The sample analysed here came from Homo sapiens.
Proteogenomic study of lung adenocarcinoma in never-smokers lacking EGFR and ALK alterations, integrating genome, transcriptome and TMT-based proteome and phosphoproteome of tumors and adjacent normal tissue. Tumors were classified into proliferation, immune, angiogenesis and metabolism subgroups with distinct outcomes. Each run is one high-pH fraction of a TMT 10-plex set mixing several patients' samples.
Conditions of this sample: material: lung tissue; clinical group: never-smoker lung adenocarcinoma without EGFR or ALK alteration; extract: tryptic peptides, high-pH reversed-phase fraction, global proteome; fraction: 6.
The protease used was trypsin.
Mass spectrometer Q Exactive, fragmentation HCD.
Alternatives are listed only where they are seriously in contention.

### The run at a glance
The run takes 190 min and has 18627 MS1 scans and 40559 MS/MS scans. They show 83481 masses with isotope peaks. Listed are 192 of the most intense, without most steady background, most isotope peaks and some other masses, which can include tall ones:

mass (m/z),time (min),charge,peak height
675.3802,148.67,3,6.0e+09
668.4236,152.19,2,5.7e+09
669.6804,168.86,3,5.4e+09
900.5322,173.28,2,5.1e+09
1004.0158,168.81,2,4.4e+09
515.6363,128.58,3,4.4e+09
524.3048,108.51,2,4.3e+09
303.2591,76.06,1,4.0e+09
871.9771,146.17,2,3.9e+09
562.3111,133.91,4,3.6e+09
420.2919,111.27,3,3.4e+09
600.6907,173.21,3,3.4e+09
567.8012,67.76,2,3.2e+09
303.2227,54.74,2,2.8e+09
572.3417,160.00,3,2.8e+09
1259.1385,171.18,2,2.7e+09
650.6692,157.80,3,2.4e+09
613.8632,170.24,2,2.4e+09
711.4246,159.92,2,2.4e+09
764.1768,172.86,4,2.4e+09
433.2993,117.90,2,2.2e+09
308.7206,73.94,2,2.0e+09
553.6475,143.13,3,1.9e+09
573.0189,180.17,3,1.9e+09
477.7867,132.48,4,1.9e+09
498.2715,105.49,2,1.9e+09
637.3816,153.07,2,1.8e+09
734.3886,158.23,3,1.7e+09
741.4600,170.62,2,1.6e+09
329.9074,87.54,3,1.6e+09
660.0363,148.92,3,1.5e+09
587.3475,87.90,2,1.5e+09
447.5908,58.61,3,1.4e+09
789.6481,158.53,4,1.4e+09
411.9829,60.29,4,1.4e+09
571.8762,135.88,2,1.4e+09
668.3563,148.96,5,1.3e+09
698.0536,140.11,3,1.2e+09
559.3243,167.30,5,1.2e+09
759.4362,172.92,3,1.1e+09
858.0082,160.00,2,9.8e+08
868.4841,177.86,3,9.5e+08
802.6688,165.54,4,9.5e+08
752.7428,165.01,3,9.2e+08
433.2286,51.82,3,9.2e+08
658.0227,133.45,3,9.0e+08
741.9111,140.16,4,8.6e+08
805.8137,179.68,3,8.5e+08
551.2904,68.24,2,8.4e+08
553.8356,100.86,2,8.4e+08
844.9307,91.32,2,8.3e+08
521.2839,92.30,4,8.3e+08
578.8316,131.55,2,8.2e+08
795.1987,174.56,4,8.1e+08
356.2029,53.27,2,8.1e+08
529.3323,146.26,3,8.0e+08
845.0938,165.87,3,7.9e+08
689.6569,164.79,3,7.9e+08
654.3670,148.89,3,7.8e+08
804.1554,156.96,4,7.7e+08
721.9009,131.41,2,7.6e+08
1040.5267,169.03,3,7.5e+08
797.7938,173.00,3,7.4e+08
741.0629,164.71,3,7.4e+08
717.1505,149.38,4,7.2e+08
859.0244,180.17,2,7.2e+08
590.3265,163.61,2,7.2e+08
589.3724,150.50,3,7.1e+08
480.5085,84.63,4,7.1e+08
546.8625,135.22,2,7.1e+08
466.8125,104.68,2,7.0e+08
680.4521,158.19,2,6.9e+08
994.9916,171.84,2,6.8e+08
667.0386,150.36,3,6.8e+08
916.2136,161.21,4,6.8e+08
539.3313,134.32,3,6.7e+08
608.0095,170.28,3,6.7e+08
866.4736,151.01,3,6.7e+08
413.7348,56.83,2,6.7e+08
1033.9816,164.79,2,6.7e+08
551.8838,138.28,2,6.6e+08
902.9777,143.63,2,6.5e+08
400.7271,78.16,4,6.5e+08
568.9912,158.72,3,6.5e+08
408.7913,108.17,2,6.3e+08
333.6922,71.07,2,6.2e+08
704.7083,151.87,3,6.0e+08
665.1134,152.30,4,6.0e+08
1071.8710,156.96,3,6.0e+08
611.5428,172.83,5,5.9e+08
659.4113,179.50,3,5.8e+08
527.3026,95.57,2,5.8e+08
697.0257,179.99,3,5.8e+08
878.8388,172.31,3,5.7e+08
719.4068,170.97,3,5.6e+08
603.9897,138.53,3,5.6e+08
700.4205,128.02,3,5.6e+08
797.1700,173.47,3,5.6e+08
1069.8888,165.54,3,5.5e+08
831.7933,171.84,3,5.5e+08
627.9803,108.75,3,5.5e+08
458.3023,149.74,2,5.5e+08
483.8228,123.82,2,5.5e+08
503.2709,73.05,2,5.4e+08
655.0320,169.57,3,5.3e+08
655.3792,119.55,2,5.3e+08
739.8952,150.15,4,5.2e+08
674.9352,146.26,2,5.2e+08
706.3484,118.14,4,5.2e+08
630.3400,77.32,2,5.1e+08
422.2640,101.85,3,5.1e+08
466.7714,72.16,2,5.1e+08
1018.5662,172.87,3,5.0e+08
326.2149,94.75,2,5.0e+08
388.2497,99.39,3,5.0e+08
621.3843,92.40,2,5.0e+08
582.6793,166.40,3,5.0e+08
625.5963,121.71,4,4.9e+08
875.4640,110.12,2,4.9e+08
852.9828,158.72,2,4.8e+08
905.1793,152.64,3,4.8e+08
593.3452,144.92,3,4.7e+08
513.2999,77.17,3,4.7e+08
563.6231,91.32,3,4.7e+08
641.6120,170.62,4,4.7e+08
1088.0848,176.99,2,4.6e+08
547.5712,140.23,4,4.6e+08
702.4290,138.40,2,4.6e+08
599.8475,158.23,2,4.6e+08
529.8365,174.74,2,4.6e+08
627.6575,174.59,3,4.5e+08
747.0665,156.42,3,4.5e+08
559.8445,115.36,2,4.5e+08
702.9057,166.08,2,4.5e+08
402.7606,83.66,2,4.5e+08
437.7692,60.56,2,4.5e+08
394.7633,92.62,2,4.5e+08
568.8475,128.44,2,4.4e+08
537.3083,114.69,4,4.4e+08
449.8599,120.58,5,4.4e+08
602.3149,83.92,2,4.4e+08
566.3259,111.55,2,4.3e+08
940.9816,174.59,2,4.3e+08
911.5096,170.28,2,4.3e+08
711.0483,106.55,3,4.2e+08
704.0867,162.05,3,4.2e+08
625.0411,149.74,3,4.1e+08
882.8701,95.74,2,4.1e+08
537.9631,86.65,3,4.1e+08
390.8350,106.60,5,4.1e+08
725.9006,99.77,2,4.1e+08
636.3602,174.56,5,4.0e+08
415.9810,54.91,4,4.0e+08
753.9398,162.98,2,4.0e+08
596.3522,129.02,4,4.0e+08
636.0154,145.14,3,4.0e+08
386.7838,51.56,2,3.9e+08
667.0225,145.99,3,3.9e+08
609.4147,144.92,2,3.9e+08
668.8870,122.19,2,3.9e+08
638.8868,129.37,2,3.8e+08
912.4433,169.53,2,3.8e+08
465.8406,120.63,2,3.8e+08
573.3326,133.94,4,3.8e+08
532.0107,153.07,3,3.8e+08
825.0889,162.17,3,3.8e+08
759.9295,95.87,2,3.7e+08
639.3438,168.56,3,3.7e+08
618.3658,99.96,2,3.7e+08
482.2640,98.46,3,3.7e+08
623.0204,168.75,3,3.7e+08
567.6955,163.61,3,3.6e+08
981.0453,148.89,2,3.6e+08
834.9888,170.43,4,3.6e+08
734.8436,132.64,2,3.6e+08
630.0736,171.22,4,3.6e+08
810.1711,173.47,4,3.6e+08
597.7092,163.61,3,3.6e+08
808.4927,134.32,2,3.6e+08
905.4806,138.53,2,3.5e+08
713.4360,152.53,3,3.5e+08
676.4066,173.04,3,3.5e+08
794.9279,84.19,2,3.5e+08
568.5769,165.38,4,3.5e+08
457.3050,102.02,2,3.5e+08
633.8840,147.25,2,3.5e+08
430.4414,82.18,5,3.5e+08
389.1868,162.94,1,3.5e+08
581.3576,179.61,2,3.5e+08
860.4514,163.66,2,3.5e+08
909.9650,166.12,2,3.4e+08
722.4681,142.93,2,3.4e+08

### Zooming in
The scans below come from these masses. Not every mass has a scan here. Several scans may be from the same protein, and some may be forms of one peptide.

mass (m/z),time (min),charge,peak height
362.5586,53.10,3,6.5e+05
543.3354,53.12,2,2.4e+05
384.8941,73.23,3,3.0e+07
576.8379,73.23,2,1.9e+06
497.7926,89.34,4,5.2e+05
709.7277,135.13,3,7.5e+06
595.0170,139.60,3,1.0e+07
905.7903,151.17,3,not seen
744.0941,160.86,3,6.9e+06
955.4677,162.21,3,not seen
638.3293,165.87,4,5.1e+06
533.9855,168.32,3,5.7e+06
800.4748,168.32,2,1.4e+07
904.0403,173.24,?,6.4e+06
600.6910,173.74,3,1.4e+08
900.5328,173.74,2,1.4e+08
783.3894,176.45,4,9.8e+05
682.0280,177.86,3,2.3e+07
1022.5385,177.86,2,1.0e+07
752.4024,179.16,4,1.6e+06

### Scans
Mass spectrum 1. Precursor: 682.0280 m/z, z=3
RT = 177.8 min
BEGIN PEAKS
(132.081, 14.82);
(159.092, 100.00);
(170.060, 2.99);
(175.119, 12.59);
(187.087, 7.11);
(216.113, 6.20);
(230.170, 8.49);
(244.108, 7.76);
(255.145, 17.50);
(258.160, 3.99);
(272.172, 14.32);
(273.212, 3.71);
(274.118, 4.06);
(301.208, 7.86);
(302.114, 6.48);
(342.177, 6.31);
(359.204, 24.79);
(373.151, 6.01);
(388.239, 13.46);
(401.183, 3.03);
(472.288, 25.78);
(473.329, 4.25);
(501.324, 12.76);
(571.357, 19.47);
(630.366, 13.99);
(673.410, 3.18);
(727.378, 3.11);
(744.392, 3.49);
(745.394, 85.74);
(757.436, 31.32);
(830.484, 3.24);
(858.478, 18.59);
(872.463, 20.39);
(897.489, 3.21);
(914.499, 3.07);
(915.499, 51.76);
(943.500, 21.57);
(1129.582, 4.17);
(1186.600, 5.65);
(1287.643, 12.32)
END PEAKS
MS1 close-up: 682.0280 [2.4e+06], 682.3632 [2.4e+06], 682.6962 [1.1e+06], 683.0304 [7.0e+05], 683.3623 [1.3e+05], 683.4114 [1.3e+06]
Candidate peptides: {"(+229.16)-ASLEDLGWADWVLSPR": 0.99}
From: Growth/differentiation factor 15 (GDF15, Q99988)
Peaks accounted for: Imm-W at 159.092; y1 at 175.119; int GW-CO at 216.113; intact tag at 230.170; int GW at 244.108; y2-NH3 at 255.145; y2 at 272.172; a1 at 273.212; int DW-CO at 274.118; b1 at 301.208; int DW at 302.114; y3-NH3 at 342.177; y3 at 359.204; int WAD at 373.151; b2 at 388.239; int DWV at 401.183; y4 at 472.288; a3 at 473.329; b3 at 501.324; y5 at 571.357; b4 at 630.366; b5-H2O at 727.378; b5 at 745.394; y6 at 757.436; a6 at 830.484; b6 at 858.478; y7 at 872.463; b7-H2O at 897.489; b7 at 915.499; y8 at 943.500; y9 at 1129.582; y10 at 1186.600; b10 at 1287.643

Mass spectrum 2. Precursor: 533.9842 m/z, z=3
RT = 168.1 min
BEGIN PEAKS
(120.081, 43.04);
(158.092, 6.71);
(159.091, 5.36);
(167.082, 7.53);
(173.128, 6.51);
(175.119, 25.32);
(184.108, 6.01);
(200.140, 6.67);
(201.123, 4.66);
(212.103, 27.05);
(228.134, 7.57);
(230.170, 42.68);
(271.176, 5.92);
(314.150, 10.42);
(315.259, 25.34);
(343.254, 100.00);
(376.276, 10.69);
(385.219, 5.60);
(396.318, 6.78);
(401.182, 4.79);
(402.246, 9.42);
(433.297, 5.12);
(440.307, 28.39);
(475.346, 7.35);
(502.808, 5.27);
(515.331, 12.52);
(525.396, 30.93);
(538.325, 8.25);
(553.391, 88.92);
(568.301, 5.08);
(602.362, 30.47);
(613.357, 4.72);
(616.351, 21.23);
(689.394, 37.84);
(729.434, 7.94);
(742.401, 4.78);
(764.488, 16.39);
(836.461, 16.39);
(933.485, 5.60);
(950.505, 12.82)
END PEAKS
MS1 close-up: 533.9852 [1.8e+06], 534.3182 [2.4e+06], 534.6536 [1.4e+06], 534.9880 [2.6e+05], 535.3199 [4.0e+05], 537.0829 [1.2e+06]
Candidate peptides: {"(+229.16)-LPLPNFSSLNLR": 0.99}
From: Vimentin (VIM, P08670)
Peaks accounted for: Imm-F at 120.081; y1-NH3 at 158.092; int SL-CO at 173.128; y1 at 175.119; int PN-CO at 184.108; int LN-CO at 200.140; int SL at 201.123; int PN at 212.103; int LN at 228.134; intact tag at 230.170; y2-NH3 at 271.176; a1 at 315.259; b1 at 343.254; y3-NH3 at 385.219; y3 at 402.246; b2 at 440.307; y4 at 515.331; a3 at 525.396; b3 at 553.391; y5 at 602.362; y6 at 689.394; b5 at 764.488; y7 at 836.461; y8-NH3 at 933.485; y8 at 950.505

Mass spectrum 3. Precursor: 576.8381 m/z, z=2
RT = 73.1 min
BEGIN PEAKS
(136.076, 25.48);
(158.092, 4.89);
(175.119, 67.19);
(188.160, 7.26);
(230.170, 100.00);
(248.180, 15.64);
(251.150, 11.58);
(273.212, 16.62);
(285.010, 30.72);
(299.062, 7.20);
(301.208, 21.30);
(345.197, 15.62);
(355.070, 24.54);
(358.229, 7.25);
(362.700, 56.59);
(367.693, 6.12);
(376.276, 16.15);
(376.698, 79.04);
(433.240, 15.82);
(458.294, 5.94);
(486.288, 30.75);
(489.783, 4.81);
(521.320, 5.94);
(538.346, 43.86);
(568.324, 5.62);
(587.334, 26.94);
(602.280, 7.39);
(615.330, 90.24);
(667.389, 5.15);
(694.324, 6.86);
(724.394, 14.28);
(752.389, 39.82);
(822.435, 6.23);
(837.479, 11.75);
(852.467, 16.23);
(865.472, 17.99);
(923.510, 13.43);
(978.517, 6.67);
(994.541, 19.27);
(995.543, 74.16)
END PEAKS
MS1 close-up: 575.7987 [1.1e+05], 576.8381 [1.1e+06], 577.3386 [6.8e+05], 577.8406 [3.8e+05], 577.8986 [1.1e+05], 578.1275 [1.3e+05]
Candidate peptides: {"(+229.16)-AGQEHLLR": 0.99}
From: UDP-N-acetylhexosamine pyrophosphorylase (UAP1, Q16222) (or a close relative)
Peaks accounted for: y1-NH3 at 158.092; y1 at 175.119; intact tag at 230.170; int HL at 251.150; a1 at 273.212; b1 at 301.208; b2 at 358.229; b5-H2O(2+) at 367.693; b5(2+) at 376.698; b6(2+) at 433.240; a3 at 458.294; b3 at 486.288; b7(2+) at 489.783; y4-NH3 at 521.320; y4 at 538.346; precursor-NH3(2+) at 568.324; a4 at 587.334; b4 at 615.330; y5 at 667.389; a5 at 724.394; b5 at 752.389; a6 at 837.479; y7 at 852.467; b6 at 865.472

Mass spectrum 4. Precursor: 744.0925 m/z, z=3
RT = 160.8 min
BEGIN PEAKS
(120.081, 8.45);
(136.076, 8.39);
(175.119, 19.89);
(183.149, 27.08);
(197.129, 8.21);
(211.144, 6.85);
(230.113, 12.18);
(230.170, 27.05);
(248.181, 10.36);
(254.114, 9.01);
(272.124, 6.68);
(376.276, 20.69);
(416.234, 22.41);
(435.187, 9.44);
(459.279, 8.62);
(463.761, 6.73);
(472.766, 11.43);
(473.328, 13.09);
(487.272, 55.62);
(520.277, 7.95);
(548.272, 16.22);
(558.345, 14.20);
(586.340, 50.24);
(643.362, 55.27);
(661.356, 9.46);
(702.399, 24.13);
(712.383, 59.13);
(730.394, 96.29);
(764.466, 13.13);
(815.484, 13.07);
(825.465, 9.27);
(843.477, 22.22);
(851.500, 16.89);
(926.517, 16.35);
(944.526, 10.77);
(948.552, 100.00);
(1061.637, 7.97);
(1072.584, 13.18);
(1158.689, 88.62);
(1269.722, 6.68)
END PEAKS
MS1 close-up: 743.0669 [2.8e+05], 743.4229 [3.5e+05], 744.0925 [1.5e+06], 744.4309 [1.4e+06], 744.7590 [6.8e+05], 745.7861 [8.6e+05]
Candidate peptides: {"(+229.16)-GEAVGSITQPLPSSYLIIR": 0.99}
From: Oxysterol-binding protein-related protein 8 (OSBPL8, Q9BZF1)
Peaks accounted for: Imm-Y at 136.076; y1 at 175.119; int PL-CO at 183.149; int PL at 211.144; int TQ at 230.113; intact tag at 230.170; int PSS-H2O at 254.114; int PSS at 272.124; b2 at 416.234; int PSSY at 435.187; a3 at 459.279; b3 at 487.272; int PSSYL at 548.272; a4 at 558.345; b4 at 586.340; b5 at 643.362; int PSSYLI at 661.356; a6 at 702.399; b6-H2O at 712.383; b6 at 730.394; y6 at 764.466; a7 at 815.484; b7-H2O at 825.465; b7 at 843.477; y7 at 851.500; b8-H2O at 926.517; b8 at 944.526; y8 at 948.552; y9 at 1061.637; b9 at 1072.584; y10 at 1158.689; y11-NH3 at 1269.722

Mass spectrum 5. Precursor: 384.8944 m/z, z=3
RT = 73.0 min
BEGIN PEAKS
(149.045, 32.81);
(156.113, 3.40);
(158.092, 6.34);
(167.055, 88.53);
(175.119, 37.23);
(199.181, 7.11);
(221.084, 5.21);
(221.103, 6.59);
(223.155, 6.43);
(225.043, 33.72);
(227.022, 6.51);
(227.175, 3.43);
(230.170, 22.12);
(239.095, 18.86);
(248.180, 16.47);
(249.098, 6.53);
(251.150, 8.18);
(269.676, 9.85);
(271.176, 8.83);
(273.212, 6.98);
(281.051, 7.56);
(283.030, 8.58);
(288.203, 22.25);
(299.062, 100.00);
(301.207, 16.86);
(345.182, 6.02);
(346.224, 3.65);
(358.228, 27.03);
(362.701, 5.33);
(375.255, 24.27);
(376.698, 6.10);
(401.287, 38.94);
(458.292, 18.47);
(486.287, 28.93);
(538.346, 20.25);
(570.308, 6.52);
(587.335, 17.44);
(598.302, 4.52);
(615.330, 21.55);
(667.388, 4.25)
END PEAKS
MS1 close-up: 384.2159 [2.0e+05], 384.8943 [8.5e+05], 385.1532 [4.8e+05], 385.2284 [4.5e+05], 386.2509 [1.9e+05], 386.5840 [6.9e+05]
Same neutral mass as scan 3, in a different charge state and at about the same time. Recurring here: that scan's b1, b2, b3, b4, b5(2+), y1, y4 and y5.
Candidate peptides: {"(+229.16)-AGQEHLLR": 0.99}
From: UDP-N-acetylhexosamine pyrophosphorylase (UAP1, Q16222) (or a close relative)
Peaks accounted for: y1-NH3 at 158.092; y1 at 175.119; intact tag at 230.170; y4(2+) at 269.676; y2-NH3 at 271.176; a1 at 273.212; y2 at 288.203; b1 at 301.207; b2 at 358.228; b5(2+) at 376.698; y3 at 401.287; a3 at 458.292; b3 at 486.287; y4 at 538.346; a4 at 587.335; b4-NH3 at 598.302; b4 at 615.330; y5 at 667.388

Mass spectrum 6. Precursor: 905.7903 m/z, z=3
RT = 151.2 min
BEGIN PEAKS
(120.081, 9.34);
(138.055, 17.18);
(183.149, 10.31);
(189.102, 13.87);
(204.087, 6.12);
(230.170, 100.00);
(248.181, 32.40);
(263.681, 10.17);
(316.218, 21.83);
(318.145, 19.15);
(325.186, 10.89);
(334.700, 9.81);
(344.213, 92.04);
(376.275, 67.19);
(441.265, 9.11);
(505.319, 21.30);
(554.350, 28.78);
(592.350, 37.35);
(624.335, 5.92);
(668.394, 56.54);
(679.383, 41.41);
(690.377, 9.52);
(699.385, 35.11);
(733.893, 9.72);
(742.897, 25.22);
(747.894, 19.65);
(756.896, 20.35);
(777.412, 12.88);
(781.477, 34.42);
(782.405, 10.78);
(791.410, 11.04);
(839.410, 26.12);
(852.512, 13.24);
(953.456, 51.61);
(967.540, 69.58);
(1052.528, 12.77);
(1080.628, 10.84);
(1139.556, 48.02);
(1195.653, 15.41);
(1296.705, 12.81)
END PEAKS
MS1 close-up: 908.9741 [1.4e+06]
Candidate peptides: {"(+229.16)-NPLNLADLDM(+15.99)FSSVNC(+57.02)SSEK(+229.16)": 0.90}
From: Synergin gamma (SYNRG, Q9UMZ2)
Peaks accounted for: Imm-F at 120.081; intact tag at 230.170; a1 at 316.218; int PLN at 325.186; b1 at 344.213; y1 at 376.275; b2 at 441.265; y2 at 505.319; b3 at 554.350; y3 at 592.350; int PLNLAD at 624.335; b4 at 668.394; y4 at 679.383; b5 at 781.477; y5 at 839.410; b6 at 852.512; y6 at 953.456; b7 at 967.540; y7 at 1052.528; b8 at 1080.628; y8 at 1139.556; b9 at 1195.653

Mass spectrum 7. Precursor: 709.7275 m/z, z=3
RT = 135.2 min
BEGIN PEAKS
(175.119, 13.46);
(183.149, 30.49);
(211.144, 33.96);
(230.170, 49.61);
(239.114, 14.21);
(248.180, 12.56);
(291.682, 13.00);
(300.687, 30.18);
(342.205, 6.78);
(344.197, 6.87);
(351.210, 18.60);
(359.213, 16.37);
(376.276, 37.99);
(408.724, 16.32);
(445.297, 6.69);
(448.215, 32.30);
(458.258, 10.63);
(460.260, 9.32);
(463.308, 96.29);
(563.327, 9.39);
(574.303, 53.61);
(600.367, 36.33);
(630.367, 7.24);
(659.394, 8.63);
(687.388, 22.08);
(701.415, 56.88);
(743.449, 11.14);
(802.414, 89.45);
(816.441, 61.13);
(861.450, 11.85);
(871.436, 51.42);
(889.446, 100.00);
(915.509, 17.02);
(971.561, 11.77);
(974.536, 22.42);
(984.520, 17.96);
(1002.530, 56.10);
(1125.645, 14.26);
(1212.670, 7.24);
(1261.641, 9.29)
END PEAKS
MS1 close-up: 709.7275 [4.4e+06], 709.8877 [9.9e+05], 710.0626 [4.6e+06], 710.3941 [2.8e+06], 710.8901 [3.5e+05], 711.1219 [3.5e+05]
Candidate peptides: {"(+229.16)-ETNLDSLPLVDTHSK(+229.16)": 0.99}
From: Vimentin (VIM, P08670)
Peaks accounted for: int LP-CO at 183.149; int LP at 211.144; intact tag at 230.170; int TH at 239.114; y3-H2O(2+) at 291.682; y3(2+) at 300.687; y4-H2O(2+) at 342.205; y4(2+) at 351.210; b1 at 359.213; y1 at 376.276; y5(2+) at 408.724; y2-H2O at 445.297; y6(2+) at 458.258; b2 at 460.260; y2 at 463.308; y8(2+) at 563.327; b3 at 574.303; y3 at 600.367; a4 at 659.394; b4 at 687.388; y4 at 701.415; b5 at 802.414; y5 at 816.441; a6 at 861.450; b6-H2O at 871.436; b6 at 889.446; y6 at 915.509; a7 at 974.536; b7-H2O at 984.520; b7 at 1002.530; y8 at 1125.645; b9 at 1212.670
Likely also present: (+229.16)-IESALLDGSER [z=2] - y1 at 175.119; y4 at 448.215; b4 at 630.367; b5 at 743.449; b7 at 971.561

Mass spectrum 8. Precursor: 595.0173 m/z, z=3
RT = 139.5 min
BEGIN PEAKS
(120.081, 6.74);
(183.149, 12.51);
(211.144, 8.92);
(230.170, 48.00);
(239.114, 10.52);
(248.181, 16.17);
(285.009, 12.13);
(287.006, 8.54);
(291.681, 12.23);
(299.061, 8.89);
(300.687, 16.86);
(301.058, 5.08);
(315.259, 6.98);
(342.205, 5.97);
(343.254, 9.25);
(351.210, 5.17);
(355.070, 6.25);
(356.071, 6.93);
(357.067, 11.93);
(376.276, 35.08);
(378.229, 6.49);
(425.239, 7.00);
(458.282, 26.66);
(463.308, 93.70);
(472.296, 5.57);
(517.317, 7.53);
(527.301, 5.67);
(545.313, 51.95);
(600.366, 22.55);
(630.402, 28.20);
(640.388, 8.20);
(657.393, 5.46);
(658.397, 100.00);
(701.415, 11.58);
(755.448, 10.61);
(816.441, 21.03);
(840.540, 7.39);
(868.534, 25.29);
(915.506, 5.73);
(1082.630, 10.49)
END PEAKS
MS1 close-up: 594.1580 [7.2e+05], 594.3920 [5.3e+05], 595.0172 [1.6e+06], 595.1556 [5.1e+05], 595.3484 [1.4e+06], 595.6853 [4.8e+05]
Against scan 7, this peptide measures about 344.13 Da lighter. Recurring here: scan 7's y1, y2, y3, y3(2+), y4, y4(2+), y5 and y6. Moved by the same mass: scan 7's b4 to 343.254 (b1 here), b5 to 458.282 (b2 here), b6 to 545.313 (b3 here), b7 to 658.397 (b4 here), b9 to 868.534 (b6 here).
Candidate peptides: {"(+229.16)-LDSLPLVDTHSK(+229.16)": 0.99}
From: Vimentin (VIM, P08670)
Peaks accounted for: int LP-CO at 183.149; int LP at 211.144; intact tag at 230.170; int TH at 239.114; y3-H2O(2+) at 291.681; y3(2+) at 300.687; a1 at 315.259; y4-H2O(2+) at 342.205; b1 at 343.254; y4(2+) at 351.210; y1 at 376.276; int PLVD at 425.239; b2 at 458.282; y2 at 463.308; a3 at 517.317; b3-H2O at 527.301; b3 at 545.313; y3 at 600.366; a4 at 630.402; b4-H2O at 640.388; b4 at 658.397; y4 at 701.415; b5 at 755.448; y5 at 816.441; a6 at 840.540; b6 at 868.534; y6 at 915.506; b8 at 1082.630

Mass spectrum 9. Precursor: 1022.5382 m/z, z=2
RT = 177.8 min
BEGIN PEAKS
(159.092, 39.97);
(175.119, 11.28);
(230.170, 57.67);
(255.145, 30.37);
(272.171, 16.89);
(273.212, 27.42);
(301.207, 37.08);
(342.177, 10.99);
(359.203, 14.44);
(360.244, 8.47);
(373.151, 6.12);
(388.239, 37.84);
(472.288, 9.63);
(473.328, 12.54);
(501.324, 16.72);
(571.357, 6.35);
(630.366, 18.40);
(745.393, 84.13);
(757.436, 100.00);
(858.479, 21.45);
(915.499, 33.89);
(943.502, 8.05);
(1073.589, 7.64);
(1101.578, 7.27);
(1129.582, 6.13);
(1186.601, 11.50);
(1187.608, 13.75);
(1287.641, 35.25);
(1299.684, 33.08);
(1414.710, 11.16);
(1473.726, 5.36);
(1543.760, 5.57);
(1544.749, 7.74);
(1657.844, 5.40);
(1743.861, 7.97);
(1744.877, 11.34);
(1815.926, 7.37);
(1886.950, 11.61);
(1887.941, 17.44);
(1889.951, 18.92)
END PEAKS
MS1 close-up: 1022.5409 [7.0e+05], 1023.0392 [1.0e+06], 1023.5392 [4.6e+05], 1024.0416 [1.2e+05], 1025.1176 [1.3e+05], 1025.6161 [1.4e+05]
Same neutral mass as scan 1, in a different charge state and at about the same time. Shared peaks include that scan's y2, y3, y4, y5, y6, y8, y9 and y10.
Candidate peptides: {"(+229.16)-ASLEDLGWADWVLSPR": 0.99}
From: Growth/differentiation factor 15 (GDF15, Q99988)
Peaks accounted for: Imm-W at 159.092; y1 at 175.119; intact tag at 230.170; y2-NH3 at 255.145; y2 at 272.171; a1 at 273.212; b1 at 301.207; y3-NH3 at 342.177; y3 at 359.203; a2 at 360.244; int WAD at 373.151; b2 at 388.239; y4 at 472.288; a3 at 473.328; b3 at 501.324; y5 at 571.357; b4 at 630.366; b5 at 745.393; y6 at 757.436; b6 at 858.479; b7 at 915.499; y8 at 943.502; a8 at 1073.589; b8 at 1101.578; y9 at 1129.582; y10 at 1186.601; y10 isotope at 1187.608; b10 at 1287.641; y11 at 1299.684; y12 at 1414.710; b11 at 1473.726; y13 at 1543.760; y15 at 1743.861; y15 isotope at 1744.877

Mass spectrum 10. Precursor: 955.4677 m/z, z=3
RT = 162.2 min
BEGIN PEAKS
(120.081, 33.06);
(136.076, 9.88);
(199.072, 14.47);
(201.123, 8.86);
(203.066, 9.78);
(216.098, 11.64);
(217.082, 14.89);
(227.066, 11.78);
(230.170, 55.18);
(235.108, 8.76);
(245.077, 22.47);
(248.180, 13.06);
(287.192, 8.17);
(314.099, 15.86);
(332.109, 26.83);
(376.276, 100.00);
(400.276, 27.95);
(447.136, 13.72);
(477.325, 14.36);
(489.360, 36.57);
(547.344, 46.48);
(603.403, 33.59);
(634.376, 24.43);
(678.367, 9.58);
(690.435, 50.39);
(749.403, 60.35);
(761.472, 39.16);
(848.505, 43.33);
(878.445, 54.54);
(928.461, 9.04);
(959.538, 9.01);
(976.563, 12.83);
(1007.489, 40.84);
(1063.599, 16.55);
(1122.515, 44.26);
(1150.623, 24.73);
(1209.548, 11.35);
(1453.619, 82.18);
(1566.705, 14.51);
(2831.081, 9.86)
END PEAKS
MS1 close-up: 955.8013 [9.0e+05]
Candidate peptides: {"(+229.16)-GLFSDEEDSEDLFSSQSASNLK(+229.16) picked at isotope +1": 0.99}
From: WASH complex subunit 2C (WASHC2C, Q9Y4E1)
Peaks accounted for: Imm-F at 120.081; int SE-H2O at 199.072; int SD at 203.066; int SQ at 216.098; int SE at 217.082; int DE-H2O at 227.066; intact tag at 230.170; int FS at 235.108; int DE at 245.077; b1 at 287.192; int SDE-H2O at 314.099; int SDE at 332.109; y1 at 376.276; b2 at 400.276; int DSED at 447.136; y2 at 489.360; b3 at 547.344; y3 at 603.403; b4 at 634.376; y4 at 690.435; b5 at 749.403; y5 at 761.472; y6 at 848.505; b6 at 878.445; y7-NH3 at 959.538; y7 at 976.563; b7 at 1007.489; y8 at 1063.599; b8 at 1122.515; y9 at 1150.623; b9 at 1209.548; b11 at 1453.619; b12 at 1566.705

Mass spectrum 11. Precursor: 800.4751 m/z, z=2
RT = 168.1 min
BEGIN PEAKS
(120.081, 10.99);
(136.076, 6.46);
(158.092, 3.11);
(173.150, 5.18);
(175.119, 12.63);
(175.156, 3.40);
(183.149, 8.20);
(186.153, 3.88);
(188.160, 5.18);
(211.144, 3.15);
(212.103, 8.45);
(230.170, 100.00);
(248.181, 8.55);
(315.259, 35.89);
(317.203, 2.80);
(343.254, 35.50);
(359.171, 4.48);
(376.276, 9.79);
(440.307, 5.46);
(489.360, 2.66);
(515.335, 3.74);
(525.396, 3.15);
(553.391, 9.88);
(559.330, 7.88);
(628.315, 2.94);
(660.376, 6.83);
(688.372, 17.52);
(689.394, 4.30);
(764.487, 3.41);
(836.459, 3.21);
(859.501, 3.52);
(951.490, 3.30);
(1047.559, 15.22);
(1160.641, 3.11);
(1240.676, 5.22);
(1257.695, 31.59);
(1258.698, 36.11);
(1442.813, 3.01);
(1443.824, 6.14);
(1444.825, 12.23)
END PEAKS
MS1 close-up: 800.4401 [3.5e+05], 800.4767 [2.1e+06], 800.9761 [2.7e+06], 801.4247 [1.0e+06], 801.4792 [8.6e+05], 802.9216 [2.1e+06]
Same neutral mass as scan 2, in a different charge state and at about the same time. The peaks in common include scan 2's b1, b2, b3, b5, y1, y4, y6 and y7.
Candidate peptides: {"(+229.16)-LPLPNFSSLNLR": 0.99}
From: Vimentin (VIM, P08670)
Peaks accounted for: Imm-F at 120.081; y1-NH3 at 158.092; y1 at 175.119; int PL-CO at 183.149; int PL at 211.144; int PN at 212.103; intact tag at 230.170; a1 at 315.259; b1 at 343.254; int PNF at 359.171; b2 at 440.307; y4 at 515.335; a3 at 525.396; b3 at 553.391; y6 at 689.394; b5 at 764.487; y7 at 836.459; y9 at 1047.559; y10 at 1160.641; y11-NH3 at 1240.676; y11 at 1257.695; y11 isotope at 1258.698

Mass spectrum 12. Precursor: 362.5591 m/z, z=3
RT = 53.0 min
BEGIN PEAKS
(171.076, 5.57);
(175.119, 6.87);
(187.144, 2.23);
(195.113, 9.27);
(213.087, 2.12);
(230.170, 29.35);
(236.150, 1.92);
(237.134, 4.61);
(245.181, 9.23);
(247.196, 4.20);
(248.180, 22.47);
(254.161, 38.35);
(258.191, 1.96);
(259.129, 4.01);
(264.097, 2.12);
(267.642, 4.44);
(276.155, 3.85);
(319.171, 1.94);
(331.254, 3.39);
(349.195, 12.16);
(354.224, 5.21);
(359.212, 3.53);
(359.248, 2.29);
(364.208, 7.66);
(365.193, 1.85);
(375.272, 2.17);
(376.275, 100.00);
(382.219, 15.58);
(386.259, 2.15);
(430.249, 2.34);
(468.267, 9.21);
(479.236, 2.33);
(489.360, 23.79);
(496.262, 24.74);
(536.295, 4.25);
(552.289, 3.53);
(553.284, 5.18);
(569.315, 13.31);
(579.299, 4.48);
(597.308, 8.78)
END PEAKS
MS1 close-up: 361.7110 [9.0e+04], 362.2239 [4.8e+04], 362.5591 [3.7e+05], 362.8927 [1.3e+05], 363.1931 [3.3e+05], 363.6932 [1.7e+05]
Candidate peptides: {"RPQNTLK(+229.16)": 0.98}
From: Diacylglycerol kinase zeta (DGKZ, Q13574)
Peaks accounted for: intact tag at 230.170; b2-H2O at 236.150; b2-NH3 at 237.134; y2(2+) at 245.181; b2 at 254.161; a3 at 354.224; y1-NH3 at 359.248; b3-H2O at 364.208; b3-NH3 at 365.193; y1 at 376.275; b3 at 382.219; a4 at 468.267; b4-NH3 at 479.236; y2 at 489.360; b4 at 496.262; a5 at 569.315; b5-H2O at 579.299; b5 at 597.308

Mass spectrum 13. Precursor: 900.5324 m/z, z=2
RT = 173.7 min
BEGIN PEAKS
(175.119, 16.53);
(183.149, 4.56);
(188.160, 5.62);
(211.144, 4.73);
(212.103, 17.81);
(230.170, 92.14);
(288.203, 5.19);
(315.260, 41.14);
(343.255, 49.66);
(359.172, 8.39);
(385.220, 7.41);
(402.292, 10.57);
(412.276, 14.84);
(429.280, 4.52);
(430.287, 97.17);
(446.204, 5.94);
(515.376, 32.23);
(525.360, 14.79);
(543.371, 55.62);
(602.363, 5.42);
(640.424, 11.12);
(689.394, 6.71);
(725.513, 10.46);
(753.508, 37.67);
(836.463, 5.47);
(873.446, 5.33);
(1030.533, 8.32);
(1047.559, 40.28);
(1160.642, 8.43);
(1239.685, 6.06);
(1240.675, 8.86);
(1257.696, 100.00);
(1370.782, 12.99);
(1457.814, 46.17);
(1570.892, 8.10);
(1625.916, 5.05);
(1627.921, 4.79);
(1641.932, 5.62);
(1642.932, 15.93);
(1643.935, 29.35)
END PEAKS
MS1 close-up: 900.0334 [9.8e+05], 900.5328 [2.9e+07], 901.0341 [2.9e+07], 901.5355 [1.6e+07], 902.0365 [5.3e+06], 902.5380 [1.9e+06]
Against scan 11, this peptide measures about 200.11 Da heavier. Shared peaks include scan 11's b1, y1, y6, y7, y9, y10 and y11. Moved by the same mass: scan 11's b2 to 640.424 (b4 here), b3 to 753.508 (b5 here).
Candidate peptides: {"(+229.16)-ISLPLPNFSSLNLR": 0.99}
From: Vimentin (VIM, P08670)
Peaks accounted for: y1 at 175.119; int LP-CO at 183.149; int LP at 211.144; int PN at 212.103; intact tag at 230.170; y2 at 288.203; a1 at 315.260; b1 at 343.255; int PNF at 359.172; y3-NH3 at 385.220; a2 at 402.292; b2-H2O at 412.276; b2 at 430.287; int PNFS at 446.204; a3 at 515.376; b3-H2O at 525.360; b3 at 543.371; y5 at 602.363; b4 at 640.424; y6 at 689.394; a5 at 725.513; b5 at 753.508; y7 at 836.463; y9-NH3 at 1030.533; y9 at 1047.559; y10 at 1160.642; y11-H2O at 1239.685; y11-NH3 at 1240.675; y11 at 1257.696; y12 at 1370.782; y13 at 1457.814

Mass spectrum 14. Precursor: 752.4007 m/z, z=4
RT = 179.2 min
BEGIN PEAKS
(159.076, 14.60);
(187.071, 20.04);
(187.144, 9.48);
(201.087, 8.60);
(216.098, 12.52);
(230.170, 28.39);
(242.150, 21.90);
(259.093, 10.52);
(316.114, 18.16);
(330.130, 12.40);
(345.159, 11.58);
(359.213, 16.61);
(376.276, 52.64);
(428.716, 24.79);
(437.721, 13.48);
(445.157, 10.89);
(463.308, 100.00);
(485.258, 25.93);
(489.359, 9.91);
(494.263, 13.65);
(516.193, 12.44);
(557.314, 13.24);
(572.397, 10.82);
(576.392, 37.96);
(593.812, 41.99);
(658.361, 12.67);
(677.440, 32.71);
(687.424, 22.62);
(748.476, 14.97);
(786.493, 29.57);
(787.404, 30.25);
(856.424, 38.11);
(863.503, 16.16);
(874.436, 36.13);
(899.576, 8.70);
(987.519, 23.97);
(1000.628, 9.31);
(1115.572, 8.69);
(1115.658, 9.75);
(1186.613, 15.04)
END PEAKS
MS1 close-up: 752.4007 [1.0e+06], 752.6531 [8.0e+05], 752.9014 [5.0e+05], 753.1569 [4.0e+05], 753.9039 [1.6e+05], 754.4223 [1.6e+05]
Candidate peptides: {"(+229.16)-EPTTESLQALC(+57.02)ALGLAMQDATLSK(+229.16)": 0.99}
From: Superkiller complex protein 3 (SKIC3, Q6PGP7)
Peaks accounted for: int DA-CO at 159.076; int DA at 187.071; intact tag at 230.170; int LQ at 242.150; int ALC(+57.02) at 345.159; b1 at 359.213; y1 at 376.276; y2 at 463.308; b3 at 557.314; y3 at 576.392; b4 at 658.361; y4 at 677.440; y5 at 748.476; b5 at 787.404; b6-H2O at 856.424; y6 at 863.503; b6 at 874.436; b7 at 987.519; b8 at 1115.572; b9 at 1186.613

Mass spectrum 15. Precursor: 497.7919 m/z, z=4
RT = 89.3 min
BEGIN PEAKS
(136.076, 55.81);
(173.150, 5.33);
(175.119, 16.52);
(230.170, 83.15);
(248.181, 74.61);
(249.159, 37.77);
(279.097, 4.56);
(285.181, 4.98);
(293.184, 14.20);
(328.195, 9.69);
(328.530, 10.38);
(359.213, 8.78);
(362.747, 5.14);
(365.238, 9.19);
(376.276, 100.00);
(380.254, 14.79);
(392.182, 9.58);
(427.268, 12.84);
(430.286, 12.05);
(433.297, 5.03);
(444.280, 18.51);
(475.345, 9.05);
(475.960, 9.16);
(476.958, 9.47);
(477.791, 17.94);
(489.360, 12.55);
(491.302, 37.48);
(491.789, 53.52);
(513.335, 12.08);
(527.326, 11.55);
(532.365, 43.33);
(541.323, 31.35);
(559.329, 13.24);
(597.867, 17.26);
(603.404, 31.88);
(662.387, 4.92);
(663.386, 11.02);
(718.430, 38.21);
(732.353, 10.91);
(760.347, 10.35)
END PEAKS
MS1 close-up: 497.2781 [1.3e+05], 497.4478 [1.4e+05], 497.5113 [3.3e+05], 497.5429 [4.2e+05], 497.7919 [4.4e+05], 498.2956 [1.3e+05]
Candidate peptides: {"(+229.16)-HK(+229.16)EEVLETADK(+229.16) picked at isotope +2": 0.99}
From: Centrosomal protein of 135 kDa (CEP135, Q66GS9)
Peaks accounted for: intact tag at 230.170; b3(3+) at 285.181; b4(3+) at 328.195; b4(3+) isotope at 328.530; b2(2+) at 362.747; y1 at 376.276; b3(2+) at 427.268; y2 at 491.302; b4(2+) at 491.789; b5(2+) at 541.323; b6(2+) at 597.867; b7(2+) at 662.387; y4 at 663.386

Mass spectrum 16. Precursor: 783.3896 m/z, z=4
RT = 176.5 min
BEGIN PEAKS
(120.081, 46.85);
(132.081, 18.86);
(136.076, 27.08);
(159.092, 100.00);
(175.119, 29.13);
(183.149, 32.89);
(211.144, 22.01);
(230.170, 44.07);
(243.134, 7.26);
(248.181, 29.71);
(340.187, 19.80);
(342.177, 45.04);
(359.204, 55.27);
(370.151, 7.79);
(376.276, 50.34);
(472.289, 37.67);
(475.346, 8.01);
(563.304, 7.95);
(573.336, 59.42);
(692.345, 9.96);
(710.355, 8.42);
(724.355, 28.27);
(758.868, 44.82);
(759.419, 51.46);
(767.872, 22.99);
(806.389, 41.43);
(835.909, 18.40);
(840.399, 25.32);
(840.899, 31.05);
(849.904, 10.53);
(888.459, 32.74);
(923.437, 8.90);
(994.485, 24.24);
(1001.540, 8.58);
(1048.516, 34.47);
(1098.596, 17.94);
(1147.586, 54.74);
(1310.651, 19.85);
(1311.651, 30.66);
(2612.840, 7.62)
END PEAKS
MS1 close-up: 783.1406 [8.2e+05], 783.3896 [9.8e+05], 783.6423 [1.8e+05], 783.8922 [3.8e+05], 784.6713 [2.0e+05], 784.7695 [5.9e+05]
Candidate peptides: {"(+229.16)-FGEENIEVYHSYFWPLEWTIPSR picked at isotope +2": 0.99}
From: Thioredoxin reductase 1, cytoplasmic (TXNRD1, Q16881)
Peaks accounted for: Imm-F at 120.081; Imm-Y at 136.076; Imm-W at 159.092; y1 at 175.119; int PL-CO at 183.149; int PL at 211.144; intact tag at 230.170; int IE at 243.134; int PLE at 340.187; y3-NH3 at 342.177; y3 at 359.204; y4 at 472.289; b3 at 563.304; y5 at 573.336; b4 at 692.345; b10(2+) at 724.355; b11-H2O(2+) at 758.868; y6 at 759.419; b11(2+) at 767.872; b5 at 806.389; b12-H2O(2+) at 840.399; b12-NH3(2+) at 840.899; y7 at 888.459; y8 at 1001.540; b7 at 1048.516; y9 at 1098.596; b8 at 1147.586; b9 at 1310.651; b9 isotope at 1311.651

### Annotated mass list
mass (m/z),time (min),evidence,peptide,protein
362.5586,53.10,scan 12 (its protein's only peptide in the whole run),RPQNTLK(+229.16),DGKZ (rests on one peptide)
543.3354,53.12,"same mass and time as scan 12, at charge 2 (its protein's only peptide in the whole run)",RPQNTLK(+229.16),DGKZ (rests on one peptide)
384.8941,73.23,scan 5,(+229.16)-AGQEHLLR,UAP1 (or a close relative)
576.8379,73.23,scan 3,(+229.16)-AGQEHLLR,UAP1 (or a close relative)
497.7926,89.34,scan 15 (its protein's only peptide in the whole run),(+229.16)-HK(+229.16)EEVLETADK(+229.16) picked at isotope +2,CEP135 (rests on one peptide)
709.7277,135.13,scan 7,(+229.16)-ETNLDSLPLVDTHSK(+229.16),VIM
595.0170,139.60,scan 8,(+229.16)-LDSLPLVDTHSK(+229.16),VIM
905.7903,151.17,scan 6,(+229.16)-NPLNLADLDM(+15.99)FSSVNC(+57.02)SSEK(+229.16),SYNRG
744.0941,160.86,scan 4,(+229.16)-GEAVGSITQPLPSSYLIIR,OSBPL8
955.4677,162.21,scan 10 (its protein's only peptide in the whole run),(+229.16)-GLFSDEEDSEDLFSSQSASNLK(+229.16) picked at isotope +1,WASHC2C (rests on one peptide)
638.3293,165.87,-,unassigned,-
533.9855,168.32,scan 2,(+229.16)-LPLPNFSSLNLR,VIM
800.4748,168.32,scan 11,(+229.16)-LPLPNFSSLNLR,VIM
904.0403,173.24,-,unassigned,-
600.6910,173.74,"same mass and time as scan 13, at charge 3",(+229.16)-ISLPLPNFSSLNLR,VIM
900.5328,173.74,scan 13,(+229.16)-ISLPLPNFSSLNLR,VIM
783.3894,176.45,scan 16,(+229.16)-FGEENIEVYHSYFWPLEWTIPSR picked at isotope +2,TXNRD1
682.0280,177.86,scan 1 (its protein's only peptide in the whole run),(+229.16)-ASLEDLGWADWVLSPR,GDF15 (rests on one peptide)
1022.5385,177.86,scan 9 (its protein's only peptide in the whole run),(+229.16)-ASLEDLGWADWVLSPR,GDF15 (rests on one peptide)
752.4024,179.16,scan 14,(+229.16)-EPTTESLQALC(+57.02)ALGLAMQDATLSK(+229.16),SKIC3

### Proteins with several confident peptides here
- Scans 2, 7, 8, 11 and 13: 4 peptides of Vimentin (VIM, P08670). These scans cover residues 411-439 of its 466 residues.